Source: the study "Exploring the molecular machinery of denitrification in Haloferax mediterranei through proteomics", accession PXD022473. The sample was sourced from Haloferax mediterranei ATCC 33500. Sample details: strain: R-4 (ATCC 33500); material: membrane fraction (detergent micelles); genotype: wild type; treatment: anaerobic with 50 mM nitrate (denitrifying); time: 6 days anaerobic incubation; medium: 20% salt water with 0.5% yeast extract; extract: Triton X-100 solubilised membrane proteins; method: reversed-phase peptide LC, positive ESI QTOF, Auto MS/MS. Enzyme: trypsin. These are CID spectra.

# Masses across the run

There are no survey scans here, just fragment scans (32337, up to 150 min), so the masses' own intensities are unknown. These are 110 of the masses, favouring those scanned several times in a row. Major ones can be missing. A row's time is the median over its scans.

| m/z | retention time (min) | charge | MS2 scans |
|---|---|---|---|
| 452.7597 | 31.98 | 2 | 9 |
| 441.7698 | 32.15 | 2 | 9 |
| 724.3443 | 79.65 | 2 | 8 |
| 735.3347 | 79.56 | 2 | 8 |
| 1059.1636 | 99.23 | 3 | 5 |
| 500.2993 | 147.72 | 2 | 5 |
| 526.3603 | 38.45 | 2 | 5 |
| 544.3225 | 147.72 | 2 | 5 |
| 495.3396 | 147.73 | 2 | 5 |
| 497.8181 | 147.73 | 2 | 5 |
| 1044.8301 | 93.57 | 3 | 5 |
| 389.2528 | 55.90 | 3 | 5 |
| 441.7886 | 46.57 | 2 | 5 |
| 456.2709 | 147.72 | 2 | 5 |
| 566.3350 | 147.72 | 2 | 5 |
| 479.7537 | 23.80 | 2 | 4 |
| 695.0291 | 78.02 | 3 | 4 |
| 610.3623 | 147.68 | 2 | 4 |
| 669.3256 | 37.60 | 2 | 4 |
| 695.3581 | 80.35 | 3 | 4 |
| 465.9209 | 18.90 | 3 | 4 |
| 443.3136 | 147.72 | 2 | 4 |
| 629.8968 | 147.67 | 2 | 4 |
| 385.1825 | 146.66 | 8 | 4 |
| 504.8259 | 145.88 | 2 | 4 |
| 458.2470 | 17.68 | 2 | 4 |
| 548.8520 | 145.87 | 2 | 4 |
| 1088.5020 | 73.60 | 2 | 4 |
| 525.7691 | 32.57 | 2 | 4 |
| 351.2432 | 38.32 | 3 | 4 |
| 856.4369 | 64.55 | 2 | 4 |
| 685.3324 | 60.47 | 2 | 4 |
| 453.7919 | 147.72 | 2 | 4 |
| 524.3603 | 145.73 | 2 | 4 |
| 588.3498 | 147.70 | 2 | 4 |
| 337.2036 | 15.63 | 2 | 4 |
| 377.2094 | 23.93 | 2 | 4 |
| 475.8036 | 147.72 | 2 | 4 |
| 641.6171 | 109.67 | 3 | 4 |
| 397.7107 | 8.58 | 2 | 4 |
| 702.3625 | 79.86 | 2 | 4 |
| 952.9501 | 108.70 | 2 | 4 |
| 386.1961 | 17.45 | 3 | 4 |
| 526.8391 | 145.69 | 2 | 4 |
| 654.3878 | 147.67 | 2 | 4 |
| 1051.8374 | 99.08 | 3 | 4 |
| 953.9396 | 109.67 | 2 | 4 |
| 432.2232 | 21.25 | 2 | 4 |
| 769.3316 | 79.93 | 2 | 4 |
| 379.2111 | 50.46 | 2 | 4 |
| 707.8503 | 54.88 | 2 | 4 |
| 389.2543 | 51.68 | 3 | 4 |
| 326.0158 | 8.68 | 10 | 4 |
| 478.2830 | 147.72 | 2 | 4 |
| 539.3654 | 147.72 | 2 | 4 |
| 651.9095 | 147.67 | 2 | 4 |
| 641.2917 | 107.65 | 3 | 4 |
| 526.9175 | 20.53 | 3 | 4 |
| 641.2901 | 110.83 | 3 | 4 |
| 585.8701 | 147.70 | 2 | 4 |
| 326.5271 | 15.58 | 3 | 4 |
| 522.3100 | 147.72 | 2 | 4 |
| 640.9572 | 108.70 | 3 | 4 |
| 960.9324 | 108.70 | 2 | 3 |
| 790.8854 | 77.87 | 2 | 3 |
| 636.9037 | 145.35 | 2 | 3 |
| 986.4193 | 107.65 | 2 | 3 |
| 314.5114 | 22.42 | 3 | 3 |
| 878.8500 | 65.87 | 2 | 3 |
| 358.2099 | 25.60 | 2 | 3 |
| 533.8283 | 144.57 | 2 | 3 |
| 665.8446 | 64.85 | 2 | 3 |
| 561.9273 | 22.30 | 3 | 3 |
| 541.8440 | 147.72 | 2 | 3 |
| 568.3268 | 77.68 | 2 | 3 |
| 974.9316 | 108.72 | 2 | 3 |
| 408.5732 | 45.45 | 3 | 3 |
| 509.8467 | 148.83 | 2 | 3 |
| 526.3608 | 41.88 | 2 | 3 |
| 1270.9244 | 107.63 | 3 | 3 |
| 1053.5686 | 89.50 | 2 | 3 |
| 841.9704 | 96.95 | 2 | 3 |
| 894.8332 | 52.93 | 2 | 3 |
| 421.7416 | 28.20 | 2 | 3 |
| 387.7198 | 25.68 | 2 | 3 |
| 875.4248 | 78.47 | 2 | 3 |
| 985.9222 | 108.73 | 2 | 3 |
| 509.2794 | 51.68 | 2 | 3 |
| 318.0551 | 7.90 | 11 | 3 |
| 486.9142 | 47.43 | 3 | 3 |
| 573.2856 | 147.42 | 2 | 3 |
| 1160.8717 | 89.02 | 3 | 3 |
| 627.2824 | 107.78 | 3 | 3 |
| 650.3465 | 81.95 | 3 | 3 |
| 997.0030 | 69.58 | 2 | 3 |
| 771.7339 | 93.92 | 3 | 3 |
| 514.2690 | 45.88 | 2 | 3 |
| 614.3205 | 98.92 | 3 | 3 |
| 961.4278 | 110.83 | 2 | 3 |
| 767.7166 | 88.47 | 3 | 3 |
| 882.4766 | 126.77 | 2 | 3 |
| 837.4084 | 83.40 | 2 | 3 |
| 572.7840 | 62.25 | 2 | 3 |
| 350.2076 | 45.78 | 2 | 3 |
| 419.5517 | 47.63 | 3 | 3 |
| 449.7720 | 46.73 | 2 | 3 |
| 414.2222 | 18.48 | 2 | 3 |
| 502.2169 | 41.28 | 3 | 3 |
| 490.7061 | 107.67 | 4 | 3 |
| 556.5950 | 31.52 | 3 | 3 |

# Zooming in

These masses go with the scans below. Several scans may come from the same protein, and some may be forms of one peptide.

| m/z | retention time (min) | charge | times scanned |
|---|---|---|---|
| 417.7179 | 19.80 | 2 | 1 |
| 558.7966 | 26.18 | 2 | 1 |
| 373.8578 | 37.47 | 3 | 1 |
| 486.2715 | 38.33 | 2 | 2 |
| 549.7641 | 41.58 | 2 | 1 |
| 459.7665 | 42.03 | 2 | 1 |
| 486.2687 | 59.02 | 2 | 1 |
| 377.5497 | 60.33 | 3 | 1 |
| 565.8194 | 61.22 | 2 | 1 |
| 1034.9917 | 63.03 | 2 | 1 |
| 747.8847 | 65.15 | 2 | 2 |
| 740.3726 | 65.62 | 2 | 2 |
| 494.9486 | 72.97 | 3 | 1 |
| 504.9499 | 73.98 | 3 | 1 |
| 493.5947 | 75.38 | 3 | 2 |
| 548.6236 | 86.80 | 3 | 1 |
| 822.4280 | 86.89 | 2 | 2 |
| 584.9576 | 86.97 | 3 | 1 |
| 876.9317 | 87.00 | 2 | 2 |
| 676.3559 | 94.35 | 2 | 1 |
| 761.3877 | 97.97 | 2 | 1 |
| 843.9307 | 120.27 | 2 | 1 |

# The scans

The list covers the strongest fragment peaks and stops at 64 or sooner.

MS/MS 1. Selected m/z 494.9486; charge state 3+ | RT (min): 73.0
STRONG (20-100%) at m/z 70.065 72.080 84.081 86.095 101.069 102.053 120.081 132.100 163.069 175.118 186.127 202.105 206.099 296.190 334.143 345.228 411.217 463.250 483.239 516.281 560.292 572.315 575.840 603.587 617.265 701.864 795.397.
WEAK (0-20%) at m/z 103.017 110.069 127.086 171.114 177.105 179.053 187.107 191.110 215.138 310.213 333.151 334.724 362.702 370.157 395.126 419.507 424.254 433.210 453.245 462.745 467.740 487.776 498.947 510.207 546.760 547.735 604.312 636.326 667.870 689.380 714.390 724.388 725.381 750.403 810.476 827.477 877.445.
Sequence: GFQLLSIAGGHAGVR (low, 50%) / something else (low, 50%)
Fragment assignments: 72.08 imm. V, 86.10 imm. L/I, 110.07 imm. H, 120.08 imm. F, 175.12 y_1, 177.11 a_2, 333.15 b_3, 362.70 y_8^2, 575.84 y_12^2, 636.33 y_7-NH3, 724.39 y_8

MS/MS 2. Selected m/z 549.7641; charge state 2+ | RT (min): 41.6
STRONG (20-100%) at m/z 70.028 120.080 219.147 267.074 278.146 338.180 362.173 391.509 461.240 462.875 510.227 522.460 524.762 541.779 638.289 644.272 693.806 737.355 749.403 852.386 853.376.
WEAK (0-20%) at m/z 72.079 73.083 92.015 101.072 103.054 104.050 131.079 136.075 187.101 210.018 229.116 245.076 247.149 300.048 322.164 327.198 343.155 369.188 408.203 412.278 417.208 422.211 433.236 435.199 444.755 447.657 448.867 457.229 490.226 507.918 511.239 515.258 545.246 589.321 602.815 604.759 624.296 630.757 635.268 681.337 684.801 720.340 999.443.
Sequence: VFDVQGDYR (high, 99%)
Fragment assignments: 72.08 imm. V, 101.07 imm. Q, 120.08 imm. F, 136.08 imm. Y, 219.15 a_2, 338.18 y_2, 362.17 b_3, 369.19 y_6^2, 435.20 y_3-H2O, 461.24 b_4, 490.23 int FDVQ, 510.23 y_4, 638.29 y_5, 720.34 y_6-NH3, 737.36 y_6, 852.39 y_7, 999.44 y_8

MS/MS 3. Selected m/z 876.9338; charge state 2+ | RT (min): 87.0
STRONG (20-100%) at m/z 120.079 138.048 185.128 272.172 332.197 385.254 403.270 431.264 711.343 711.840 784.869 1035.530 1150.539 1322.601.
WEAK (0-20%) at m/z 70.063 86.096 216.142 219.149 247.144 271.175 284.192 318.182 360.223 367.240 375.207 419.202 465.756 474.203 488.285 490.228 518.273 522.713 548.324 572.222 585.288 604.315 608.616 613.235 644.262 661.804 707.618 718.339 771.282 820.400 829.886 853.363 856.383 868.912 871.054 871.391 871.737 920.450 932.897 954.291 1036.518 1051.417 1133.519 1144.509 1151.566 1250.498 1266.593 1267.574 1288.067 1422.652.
Sequence: IAFVGDDPENFYLPR (high, 99%)
Fragment assignments: 70.06 imm. P, 86.10 imm. L/I, 120.08 imm. F, 185.13 b_2, 219.15 int FV-CO, 247.14 int FV, 272.17 y_2, 318.18 int AFV, 332.20 b_3, 385.25 y_3, 403.27 a_4, 431.26 b_4, 488.29 b_5, 518.27 y_8^2, 548.32 y_4, 661.80 y_11^2, 711.34 y_12^2, 718.34 b_7, 784.87 y_13^2, 820.40 y_14^2, 920.45 y_7-H2O, 1035.53 y_8, 1133.52 y_9-NH3, 1150.54 y_9, 1322.60 y_11

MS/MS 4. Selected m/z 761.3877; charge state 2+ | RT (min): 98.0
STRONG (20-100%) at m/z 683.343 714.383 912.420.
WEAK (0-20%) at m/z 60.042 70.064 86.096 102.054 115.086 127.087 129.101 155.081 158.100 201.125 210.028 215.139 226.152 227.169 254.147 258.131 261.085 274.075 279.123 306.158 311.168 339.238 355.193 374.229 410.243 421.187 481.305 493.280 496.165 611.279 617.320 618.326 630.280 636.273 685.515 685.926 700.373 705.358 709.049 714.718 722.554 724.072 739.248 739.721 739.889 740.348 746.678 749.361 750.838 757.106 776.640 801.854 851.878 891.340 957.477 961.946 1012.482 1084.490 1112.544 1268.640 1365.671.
Sequence: [Carbamyl]-LPGVTVYLSQDMR (fairly high, 85%) / something else (very low, 15%)
Fragment assignments: 70.06 imm. P, 86.10 imm. L/I, 127.09 int PG-CO, 129.10 a_1, 155.08 int PG, 201.13 int VT, 226.15 a_2, 254.15 b_2, 306.16 y_2, 311.17 b_3, 410.24 b_4, 421.19 y_3, 493.28 b_5-H2O, 636.27 y_5, 683.34 y_12^2, 749.36 y_6, 912.42 y_7, 1112.54 y_9, 1268.64 y_11, 1365.67 y_12

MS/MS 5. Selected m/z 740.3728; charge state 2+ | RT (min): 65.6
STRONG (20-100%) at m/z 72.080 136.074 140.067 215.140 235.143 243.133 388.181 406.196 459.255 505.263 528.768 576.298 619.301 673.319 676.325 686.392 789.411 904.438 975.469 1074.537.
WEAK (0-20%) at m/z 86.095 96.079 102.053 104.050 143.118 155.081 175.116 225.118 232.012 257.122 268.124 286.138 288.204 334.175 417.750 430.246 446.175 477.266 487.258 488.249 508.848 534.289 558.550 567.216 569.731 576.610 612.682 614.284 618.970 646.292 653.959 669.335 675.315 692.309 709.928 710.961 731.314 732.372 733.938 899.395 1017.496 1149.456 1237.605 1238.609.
Sequence: EIYVADLGSDEIR (high, 99%)
Fragment assignments: 72.08 imm. V, 86.10 imm. L/I, 102.05 a_1, 136.07 imm. Y, 175.12 y_1, 215.14 a_2, 243.13 b_2, 286.14 int VAD, 288.20 y_2, 334.18 int YVA, 388.18 b_3-H2O, 406.20 b_3, 477.27 a_4, 487.26 b_4-H2O, 488.25 y_9^2, 505.26 b_4, 528.77 y_10-H2O^2, 576.30 b_5, 619.30 y_5, 673.32 b_6-H2O, 676.33 y_6, 789.41 y_7, 904.44 y_8, 975.47 y_9, 1074.54 y_10, 1237.61 y_11, 1238.61 y_11 iso1

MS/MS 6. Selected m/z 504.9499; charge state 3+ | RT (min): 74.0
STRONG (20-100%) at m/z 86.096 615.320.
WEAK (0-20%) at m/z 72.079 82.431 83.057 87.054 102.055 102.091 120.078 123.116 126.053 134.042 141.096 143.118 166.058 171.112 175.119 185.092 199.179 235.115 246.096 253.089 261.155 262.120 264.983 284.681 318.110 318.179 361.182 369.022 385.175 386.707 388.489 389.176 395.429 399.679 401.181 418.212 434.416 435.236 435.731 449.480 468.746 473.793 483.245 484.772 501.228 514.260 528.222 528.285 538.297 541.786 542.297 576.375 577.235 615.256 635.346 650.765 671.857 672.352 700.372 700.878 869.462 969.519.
Sequence: LGIFNVPHPTVYR (high, 99%)
Fragment assignments: 72.08 imm. V, 86.10 imm. L/I, 87.05 imm. N, 120.08 imm. F, 143.12 a_2, 171.11 b_2, 175.12 y_1, 262.12 int FN, 318.18 y_5^2, 386.71 y_6^2, 435.24 y_7^2, 484.77 y_8^2, 528.29 b_5-NH3, 538.30 y_4, 541.79 y_9^2, 615.32 y_10^2, 635.35 y_5, 671.86 y_11^2, 700.37 y_12^2, 700.88 y_12^2 iso1, 869.46 y_7

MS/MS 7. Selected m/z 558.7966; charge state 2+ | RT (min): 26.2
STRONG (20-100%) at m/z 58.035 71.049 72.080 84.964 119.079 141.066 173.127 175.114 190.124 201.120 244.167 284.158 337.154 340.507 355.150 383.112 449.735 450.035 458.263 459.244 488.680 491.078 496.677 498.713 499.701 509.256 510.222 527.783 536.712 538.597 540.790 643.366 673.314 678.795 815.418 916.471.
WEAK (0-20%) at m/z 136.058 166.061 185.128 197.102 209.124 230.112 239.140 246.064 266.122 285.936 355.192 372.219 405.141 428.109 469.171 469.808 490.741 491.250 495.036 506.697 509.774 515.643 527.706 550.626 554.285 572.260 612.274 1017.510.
Sequence: VTTGDSALGAPK (high, 99%)
Fragment assignments: 72.08 imm. V, 173.13 a_2, 201.12 b_2, 244.17 y_2, 284.16 b_3-H2O, 355.19 y_4-NH3, 372.22 y_4, 449.74 y_10-H2O^2, 509.26 y_11^2, 643.37 y_7, 815.42 y_9, 916.47 y_10, 1017.51 y_11

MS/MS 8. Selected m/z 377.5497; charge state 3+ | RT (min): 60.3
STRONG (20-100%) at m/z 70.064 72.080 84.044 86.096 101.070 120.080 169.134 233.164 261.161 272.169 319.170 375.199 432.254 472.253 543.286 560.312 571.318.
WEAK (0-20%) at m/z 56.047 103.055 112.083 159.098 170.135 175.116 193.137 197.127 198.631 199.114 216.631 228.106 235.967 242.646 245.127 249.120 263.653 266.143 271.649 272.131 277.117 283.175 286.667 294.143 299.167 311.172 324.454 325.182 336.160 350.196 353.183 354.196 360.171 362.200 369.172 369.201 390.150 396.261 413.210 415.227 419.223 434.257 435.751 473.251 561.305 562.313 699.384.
Sequence: FLNPVQIGSR (high, 99%)
Fragment assignments: 70.06 imm. P, 72.08 imm. V, 84.04 imm. Q-NH3, 86.10 imm. L/I, 101.07 imm. Q, 120.08 imm. F, 169.13 int PV-CO, 170.14 int PV-CO iso1, 175.12 y_1, 197.13 int PV, 216.63 y_4^2, 233.16 a_2, 245.13 y_2-NH3, 261.16 b_2, 271.65 y_5-H2O^2, 311.17 int NPV, 319.17 y_3, 375.20 b_3, 415.23 y_4-NH3, 432.25 y_4, 435.75 y_8^2, 472.25 b_4, 543.29 y_5-NH3, 560.31 y_5, 571.32 b_5, 699.38 b_6

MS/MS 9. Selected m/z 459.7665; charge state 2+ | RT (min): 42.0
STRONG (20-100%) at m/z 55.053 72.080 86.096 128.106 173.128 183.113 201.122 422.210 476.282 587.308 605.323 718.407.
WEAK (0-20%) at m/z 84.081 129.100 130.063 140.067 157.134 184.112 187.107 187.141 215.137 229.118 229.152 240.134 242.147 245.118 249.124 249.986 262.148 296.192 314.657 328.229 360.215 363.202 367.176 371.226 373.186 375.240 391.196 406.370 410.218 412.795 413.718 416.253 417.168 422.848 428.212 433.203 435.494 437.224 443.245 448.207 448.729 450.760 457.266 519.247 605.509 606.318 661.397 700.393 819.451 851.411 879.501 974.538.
Sequence: VTLEITSR (high, 99%)
Fragment assignments: 72.08 imm. V, 86.10 imm. L/I, 173.13 a_2, 183.11 b_2-H2O, 201.12 b_2, 215.14 int TL, 262.15 y_2, 296.19 b_3-H2O, 363.20 y_3, 443.25 b_4, 450.76 p-H2O^2, 457.27 int TLEI, 476.28 y_4, 587.31 y_5-H2O, 605.32 y_5, 700.39 y_6-H2O, 718.41 y_6, 819.45 y_7

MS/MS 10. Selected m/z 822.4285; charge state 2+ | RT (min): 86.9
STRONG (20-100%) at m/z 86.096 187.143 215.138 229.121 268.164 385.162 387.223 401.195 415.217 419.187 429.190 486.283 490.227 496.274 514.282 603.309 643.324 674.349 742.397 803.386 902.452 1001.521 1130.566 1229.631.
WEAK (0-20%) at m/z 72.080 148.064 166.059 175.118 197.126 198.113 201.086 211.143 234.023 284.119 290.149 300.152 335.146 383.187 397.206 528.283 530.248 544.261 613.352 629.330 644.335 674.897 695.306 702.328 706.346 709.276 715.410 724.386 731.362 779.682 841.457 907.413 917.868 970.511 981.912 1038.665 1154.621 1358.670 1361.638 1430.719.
Sequence: LTAEVEVVEALAEDR (high, 99%)
Fragment assignments: 72.08 imm. V, 86.10 imm. L/I, 175.12 y_1, 187.14 a_2, 197.13 b_2-H2O, 201.09 int AE, 215.14 b_2, 268.16 b_3-H2O, 290.15 y_2, 300.15 int AEV, 387.22 a_4, 397.21 b_4-H2O, 415.22 b_4, 419.19 y_3, 490.23 y_4, 496.27 b_5-H2O, 514.28 b_5, 603.31 y_5, 643.32 b_6, 674.35 y_6, 706.35 y_13-H2O^2, 724.39 b_7-H2O, 742.40 b_7, 803.39 y_7, 841.46 b_8, 902.45 y_8, 970.51 b_9, 1001.52 y_9, 1130.57 y_10, 1154.62 b_11, 1229.63 y_11, 1358.67 y_12

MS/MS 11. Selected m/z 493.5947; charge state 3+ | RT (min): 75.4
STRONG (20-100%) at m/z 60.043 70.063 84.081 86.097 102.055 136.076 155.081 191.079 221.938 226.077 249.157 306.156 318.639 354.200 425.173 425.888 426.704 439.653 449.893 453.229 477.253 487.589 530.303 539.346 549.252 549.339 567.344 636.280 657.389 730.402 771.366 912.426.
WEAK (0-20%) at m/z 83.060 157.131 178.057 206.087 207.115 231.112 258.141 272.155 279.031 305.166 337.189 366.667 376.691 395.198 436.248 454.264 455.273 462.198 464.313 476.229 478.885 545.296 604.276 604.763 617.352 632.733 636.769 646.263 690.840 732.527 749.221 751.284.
Against scan 4, the neutral mass is about 43.00 Da lighter. The peaks in common include scan 4's y_2, y_5 and y_7.
Sequence: LPGVTVYLSQDMR (fairly high, 90%)
Fragment assignments: 60.04 imm. S, 70.06 imm. P, 86.10 imm. L/I, 136.08 imm. Y, 258.14 int GVT, 306.16 y_2, 318.64 y_5^2, 366.67 y_6-NH3^2, 454.26 int PGVTV, 487.59 p-H2O^3, 549.25 y_4, 549.34 b_6-H2O, 567.34 b_6, 636.28 y_5, 730.40 b_7, 912.43 y_7

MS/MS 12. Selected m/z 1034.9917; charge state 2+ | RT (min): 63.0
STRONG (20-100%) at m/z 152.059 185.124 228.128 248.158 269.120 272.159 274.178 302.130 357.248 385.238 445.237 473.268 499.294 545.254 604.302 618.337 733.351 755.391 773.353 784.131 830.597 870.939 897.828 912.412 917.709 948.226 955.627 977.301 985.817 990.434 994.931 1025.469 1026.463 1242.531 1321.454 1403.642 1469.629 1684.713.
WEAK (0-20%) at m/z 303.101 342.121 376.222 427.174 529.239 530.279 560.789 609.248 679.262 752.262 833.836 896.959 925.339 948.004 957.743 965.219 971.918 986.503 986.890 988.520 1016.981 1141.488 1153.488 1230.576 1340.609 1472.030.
Sequence: LSALNTEVTDEYEMPQTK (high, 99%)
Fragment assignments: 248.16 y_2, 272.16 b_3, 357.25 a_4, 376.22 y_3, 385.24 b_4, 473.27 y_4, 499.29 b_5, 604.30 y_5, 733.35 y_6, 1025.47 y_8, 1026.46 p-NH3^2, 1340.61 y_11, 1469.63 y_12, 1684.71 y_14

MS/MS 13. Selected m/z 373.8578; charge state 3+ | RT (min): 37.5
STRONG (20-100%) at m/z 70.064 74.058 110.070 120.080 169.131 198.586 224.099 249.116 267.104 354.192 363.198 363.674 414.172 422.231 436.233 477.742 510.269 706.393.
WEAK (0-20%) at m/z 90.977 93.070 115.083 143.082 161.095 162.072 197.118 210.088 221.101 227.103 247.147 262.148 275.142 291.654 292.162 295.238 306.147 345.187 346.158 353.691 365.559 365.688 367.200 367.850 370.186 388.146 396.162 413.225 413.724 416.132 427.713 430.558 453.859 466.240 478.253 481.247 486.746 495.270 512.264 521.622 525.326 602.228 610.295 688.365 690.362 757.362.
Sequence: FEHPVFTSR (high, 99%)
Fragment assignments: 70.06 imm. P, 74.06 imm. T, 110.07 imm. H, 120.08 imm. F, 198.59 b_3-H2O^2, 262.15 y_2, 345.19 y_3-H2O, 353.69 y_6^2, 363.20 y_3, 367.85 p-H2O^3, 370.19 b_6-H2O^2, 396.16 b_3-H2O, 413.23 y_7-H2O^2, 414.17 b_3, 422.23 y_7^2, 477.74 y_8-H2O^2, 486.75 y_8^2, 510.27 y_4, 610.30 b_5, 688.37 y_6-H2O, 706.39 y_6, 757.36 b_6

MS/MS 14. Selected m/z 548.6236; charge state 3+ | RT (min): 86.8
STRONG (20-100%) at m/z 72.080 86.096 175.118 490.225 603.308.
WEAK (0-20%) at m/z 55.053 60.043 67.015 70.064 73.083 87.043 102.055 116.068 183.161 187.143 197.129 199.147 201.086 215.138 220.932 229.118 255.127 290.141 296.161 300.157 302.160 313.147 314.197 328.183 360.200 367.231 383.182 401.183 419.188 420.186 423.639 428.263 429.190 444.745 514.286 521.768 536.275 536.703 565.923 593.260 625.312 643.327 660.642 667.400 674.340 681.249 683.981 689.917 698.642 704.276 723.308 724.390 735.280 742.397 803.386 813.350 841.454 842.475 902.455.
The same neutral mass as scan 10, in a different charge state and at about the same time. Shared peaks include scan 10's y_1, y_2, y_3, y_4, y_5, y_6, y_7 and y_8.
Sequence: LTAEVEVVEALAEDR (high, 99%)
Fragment assignments: 72.08 imm. V, 73.08 imm. V iso1, 86.10 imm. L/I, 102.06 imm. E, 175.12 y_1, 187.14 a_2, 197.13 b_2-H2O, 201.09 int AE, 215.14 b_2, 229.12 int EV, 290.14 y_2, 302.16 y_5^2, 328.18 int VEV, 401.18 y_3-H2O, 419.19 y_3, 490.23 y_4, 514.29 b_5, 603.31 y_5, 625.31 b_6-H2O, 643.33 b_6, 674.34 y_6, 724.39 b_7-H2O, 742.40 b_7, 803.39 y_7, 841.45 b_8, 902.46 y_8

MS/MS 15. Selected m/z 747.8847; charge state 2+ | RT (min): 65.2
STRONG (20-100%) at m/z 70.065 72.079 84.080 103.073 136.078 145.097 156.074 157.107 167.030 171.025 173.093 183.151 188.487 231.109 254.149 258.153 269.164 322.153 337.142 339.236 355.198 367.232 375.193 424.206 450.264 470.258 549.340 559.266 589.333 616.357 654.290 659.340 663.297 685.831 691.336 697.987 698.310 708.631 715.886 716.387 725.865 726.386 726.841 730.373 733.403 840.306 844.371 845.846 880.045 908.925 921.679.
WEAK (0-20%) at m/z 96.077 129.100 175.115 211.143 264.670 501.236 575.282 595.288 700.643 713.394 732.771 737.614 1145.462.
Sequence: LPGVTVYLSQDM[Oxidation]R (fairly high, 90%)
Fragment assignments: 70.07 imm. P, 72.08 imm. V, 136.08 imm. Y, 157.11 y_1-H2O, 183.15 a_2, 211.14 b_2, 254.15 int PGV, 322.15 y_2, 355.20 int PGVT, 367.23 b_4, 450.26 b_5-H2O, 549.34 b_6-H2O, 659.34 y_12-CH4SO^2, 691.34 y_12^2, 715.89 p-CH4SO^2, 716.39 p-CH4SO^2 iso1

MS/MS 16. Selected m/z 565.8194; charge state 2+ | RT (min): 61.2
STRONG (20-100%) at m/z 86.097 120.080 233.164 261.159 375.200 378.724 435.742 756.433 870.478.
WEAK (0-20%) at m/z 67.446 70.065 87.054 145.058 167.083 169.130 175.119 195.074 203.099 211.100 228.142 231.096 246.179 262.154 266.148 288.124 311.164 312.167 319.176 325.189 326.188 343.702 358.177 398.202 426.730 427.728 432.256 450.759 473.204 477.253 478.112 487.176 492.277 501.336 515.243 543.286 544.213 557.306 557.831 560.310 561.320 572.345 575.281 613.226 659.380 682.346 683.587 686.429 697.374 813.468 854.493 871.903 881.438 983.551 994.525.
Same neutral mass as scan 8, in a different charge state. Shared peaks include that scan's b_2, b_3, y_1, y_3, y_4, y_5 and y_8^2.
Sequence: FLNPVQIGSR (high, 99%)
Fragment assignments: 70.07 imm. P, 86.10 imm. L/I, 87.05 imm. N, 120.08 imm. F, 175.12 y_1, 233.16 a_2, 261.16 b_2, 262.15 y_2, 319.18 y_3, 325.19 int LNP, 358.18 b_3-NH3, 375.20 b_3, 378.72 y_7^2, 426.73 y_8-H2O^2, 432.26 y_4, 435.74 y_8^2, 492.28 y_9^2, 543.29 y_5-NH3, 557.31 p-NH3^2, 560.31 y_5, 659.38 y_6, 682.35 b_6-NH3, 756.43 y_7, 870.48 y_8, 983.55 y_9

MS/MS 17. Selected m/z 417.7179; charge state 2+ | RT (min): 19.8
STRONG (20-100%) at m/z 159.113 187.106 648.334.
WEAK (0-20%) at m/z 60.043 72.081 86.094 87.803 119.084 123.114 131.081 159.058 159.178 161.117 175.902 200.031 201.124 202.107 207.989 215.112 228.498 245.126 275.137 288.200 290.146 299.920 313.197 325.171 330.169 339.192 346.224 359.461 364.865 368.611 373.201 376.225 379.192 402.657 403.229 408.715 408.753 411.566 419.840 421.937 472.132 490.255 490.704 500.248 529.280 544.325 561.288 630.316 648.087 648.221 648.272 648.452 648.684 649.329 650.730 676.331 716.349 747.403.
Sequence: SVSASLDR (high, 99%)
Fragment assignments: 60.04 imm. S, 72.08 imm. V, 86.09 imm. L/I, 159.11 a_2, 187.11 b_2, 201.12 int SL, 290.15 y_2, 403.23 y_3, 408.72 p-H2O^2, 490.26 y_4, 561.29 y_5, 630.32 y_6-H2O, 648.33 y_6, 747.40 y_7

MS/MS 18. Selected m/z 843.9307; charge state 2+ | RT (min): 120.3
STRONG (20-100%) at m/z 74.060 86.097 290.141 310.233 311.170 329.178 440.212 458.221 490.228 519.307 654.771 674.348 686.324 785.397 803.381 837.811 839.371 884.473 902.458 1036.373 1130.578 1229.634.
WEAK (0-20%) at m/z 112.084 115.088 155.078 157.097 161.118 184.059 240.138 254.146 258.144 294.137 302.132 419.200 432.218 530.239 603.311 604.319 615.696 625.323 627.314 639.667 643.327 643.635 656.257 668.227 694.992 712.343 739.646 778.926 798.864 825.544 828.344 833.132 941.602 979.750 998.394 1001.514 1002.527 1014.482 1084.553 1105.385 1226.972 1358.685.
Relative to scan 14, the neutral mass is about 43.00 Da heavier. The peaks in common include scan 14's y_2, y_4, y_5, y_6, y_7 and y_8. Shifted by that mass: scan 14's b_2 to 258.14, b_6 to 686.32, b_7 to 785.40.
Sequence: [Carbamyl]-LTAEVEVVEALAEDR (fairly high, 90%)
Fragment assignments: 74.06 imm. T, 86.10 imm. L/I, 157.10 b_1, 240.14 b_2-H2O, 258.14 b_2, 290.14 y_2, 302.13 int TAE, 311.17 b_3-H2O, 329.18 b_3, 440.21 b_4-H2O, 458.22 b_4, 490.23 y_4, 603.31 y_5, 674.35 y_6, 686.32 b_6, 785.40 b_7, 803.38 y_7, 884.47 b_8, 902.46 y_8, 1001.51 y_9, 1084.55 b_10, 1130.58 y_10, 1229.63 y_11, 1358.69 y_12

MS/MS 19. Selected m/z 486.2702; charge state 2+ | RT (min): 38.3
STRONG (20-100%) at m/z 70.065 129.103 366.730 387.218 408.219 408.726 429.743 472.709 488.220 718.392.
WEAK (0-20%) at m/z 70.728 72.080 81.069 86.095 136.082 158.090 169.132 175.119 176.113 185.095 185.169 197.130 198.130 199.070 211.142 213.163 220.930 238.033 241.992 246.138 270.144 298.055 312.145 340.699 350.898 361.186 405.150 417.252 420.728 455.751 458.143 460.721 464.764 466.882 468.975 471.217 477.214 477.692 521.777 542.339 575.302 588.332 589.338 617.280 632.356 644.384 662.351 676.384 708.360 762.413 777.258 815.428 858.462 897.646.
Sequence: LPEWALSR (fairly high, 90%)
Fragment assignments: 70.07 imm. P, 86.10 imm. L/I, 158.09 y_1-NH3, 175.12 y_1, 211.14 b_2, 420.73 y_7-H2O^2, 632.36 y_5, 858.46 y_7

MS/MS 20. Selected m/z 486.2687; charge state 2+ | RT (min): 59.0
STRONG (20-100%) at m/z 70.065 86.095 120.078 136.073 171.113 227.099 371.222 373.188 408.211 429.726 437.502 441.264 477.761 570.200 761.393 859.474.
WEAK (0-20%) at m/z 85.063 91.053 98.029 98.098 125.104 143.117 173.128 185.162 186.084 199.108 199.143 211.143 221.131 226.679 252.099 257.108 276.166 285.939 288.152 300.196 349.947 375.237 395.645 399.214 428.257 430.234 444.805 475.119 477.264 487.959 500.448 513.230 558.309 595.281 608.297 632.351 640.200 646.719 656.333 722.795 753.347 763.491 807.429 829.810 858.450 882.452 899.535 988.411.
The same precursor as scan 19, but 21 min later. The peaks in common include scan 19's b_2, y_5 and y_7.
Sequence: LPEWALSR (high, 98%)
Fragment assignments: 70.07 imm. P, 86.10 imm. L/I, 211.14 b_2, 375.24 y_3, 428.26 y_4-H2O, 429.73 y_7^2, 477.26 p-H2O^2, 477.76 p-NH3^2, 632.35 y_5, 761.39 y_6, 858.45 y_7

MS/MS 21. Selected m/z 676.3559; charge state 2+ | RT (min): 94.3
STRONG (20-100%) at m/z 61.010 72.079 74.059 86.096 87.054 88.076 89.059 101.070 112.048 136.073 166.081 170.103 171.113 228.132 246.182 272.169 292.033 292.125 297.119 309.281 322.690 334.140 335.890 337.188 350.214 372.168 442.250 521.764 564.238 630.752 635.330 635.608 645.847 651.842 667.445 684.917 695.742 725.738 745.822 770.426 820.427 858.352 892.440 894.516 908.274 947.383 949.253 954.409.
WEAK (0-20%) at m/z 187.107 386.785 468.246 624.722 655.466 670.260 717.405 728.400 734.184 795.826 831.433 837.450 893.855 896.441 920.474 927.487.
Sequence: unassigned

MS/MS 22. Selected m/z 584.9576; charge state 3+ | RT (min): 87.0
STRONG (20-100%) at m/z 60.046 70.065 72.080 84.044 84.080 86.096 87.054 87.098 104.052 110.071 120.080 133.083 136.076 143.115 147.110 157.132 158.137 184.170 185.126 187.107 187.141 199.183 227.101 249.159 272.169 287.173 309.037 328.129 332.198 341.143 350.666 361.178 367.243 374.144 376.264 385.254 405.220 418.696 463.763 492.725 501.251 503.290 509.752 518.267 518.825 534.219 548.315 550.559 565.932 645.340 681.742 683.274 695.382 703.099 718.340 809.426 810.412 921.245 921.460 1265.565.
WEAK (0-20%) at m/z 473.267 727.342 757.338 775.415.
The same neutral mass as scan 3, in a different charge state and at about the same time. Shared peaks include scan 3's b_2, b_3, b_7, y_2, y_3, y_4 and y_8^2.
Sequence: IAFVGDDPENFYLPR (high, 99%)
Fragment assignments: 70.07 imm. P, 72.08 imm. V, 84.04 imm. E-H2O, 86.10 imm. L/I, 87.05 imm. N, 120.08 imm. F, 136.08 imm. Y, 157.13 a_2, 185.13 b_2, 227.10 int PE, 272.17 y_2, 332.20 b_3, 341.14 int PEN, 367.24 y_3-H2O, 385.25 y_3, 405.22 y_6^2, 509.75 y_8-NH3^2, 518.27 y_8^2, 548.32 y_4, 695.38 y_5, 718.34 b_7, 809.43 y_6, 921.46 y_7-NH3, 1265.57 y_10

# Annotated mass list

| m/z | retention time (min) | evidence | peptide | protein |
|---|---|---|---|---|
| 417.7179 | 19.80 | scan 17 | SVSASLDR | yuxL |
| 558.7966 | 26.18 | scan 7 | VTTGDSALGAPK | yuxL |
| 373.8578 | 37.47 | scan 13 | FEHPVFTSR | yuxL |
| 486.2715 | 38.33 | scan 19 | LPEWALSR | Epoxide hydrolase-related protein (M0J8E5) |
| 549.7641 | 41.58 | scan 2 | VFDVQGDYR | yuxL |
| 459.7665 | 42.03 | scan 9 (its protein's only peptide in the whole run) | VTLEITSR | Flagellin (M0J4D8) (rests on one peptide) |
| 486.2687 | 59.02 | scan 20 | LPEWALSR | Epoxide hydrolase-related protein (M0J8E5) |
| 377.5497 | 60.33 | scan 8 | FLNPVQIGSR | maoC |
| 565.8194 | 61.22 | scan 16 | FLNPVQIGSR | maoC |
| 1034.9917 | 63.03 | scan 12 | LSALNTEVTDEYEMPQTK | yuxL |
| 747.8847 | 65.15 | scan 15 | LPGVTVYLSQDM[Oxidation]R | maoC |
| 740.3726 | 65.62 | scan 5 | EIYVADLGSDEIR | yuxL |
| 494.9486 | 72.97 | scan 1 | GFQLLSIAGGHAGVR (only a guess) | yuxL, if the peptide is right |
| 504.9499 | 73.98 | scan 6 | LGIFNVPHPTVYR | Epoxide hydrolase-related protein (M0J8E5) |
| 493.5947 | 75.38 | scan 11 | LPGVTVYLSQDMR | maoC |
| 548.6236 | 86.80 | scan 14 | LTAEVEVVEALAEDR | maoC |
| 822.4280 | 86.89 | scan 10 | LTAEVEVVEALAEDR | maoC |
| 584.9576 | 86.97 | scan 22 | IAFVGDDPENFYLPR | yuxL |
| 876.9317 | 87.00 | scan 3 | IAFVGDDPENFYLPR | yuxL |
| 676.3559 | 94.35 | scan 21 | unknown | - |
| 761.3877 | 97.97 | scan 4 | [Carbamyl]-LPGVTVYLSQDMR | maoC |
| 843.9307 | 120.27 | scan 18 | [Carbamyl]-LTAEVEVVEALAEDR | maoC |

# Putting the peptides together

- Scans 2, 3, 5, 7, 12, 13, 17 and 22: 7 peptides of Acylaminoacyl-peptidase (yuxL, I3R363). These scans cover residues 286-297, 305-340, 381-389, 436-453 and 502-510 of its 710 residues. Scan 1 may belong here too.
- Scans 4, 8, 10, 11, 14, 15, 16 and 18: 3 peptides of Enoyl-CoA hydratase (maoC, I3R9Z0). These scans cover residues 150-187 of its 219 residues.
- Scans 6, 19 and 20: 2 peptides of Epoxide hydrolase-related protein (C439_00590, M0J8E5). These scans cover residues 126-138 and 162-169 of its 284 residues.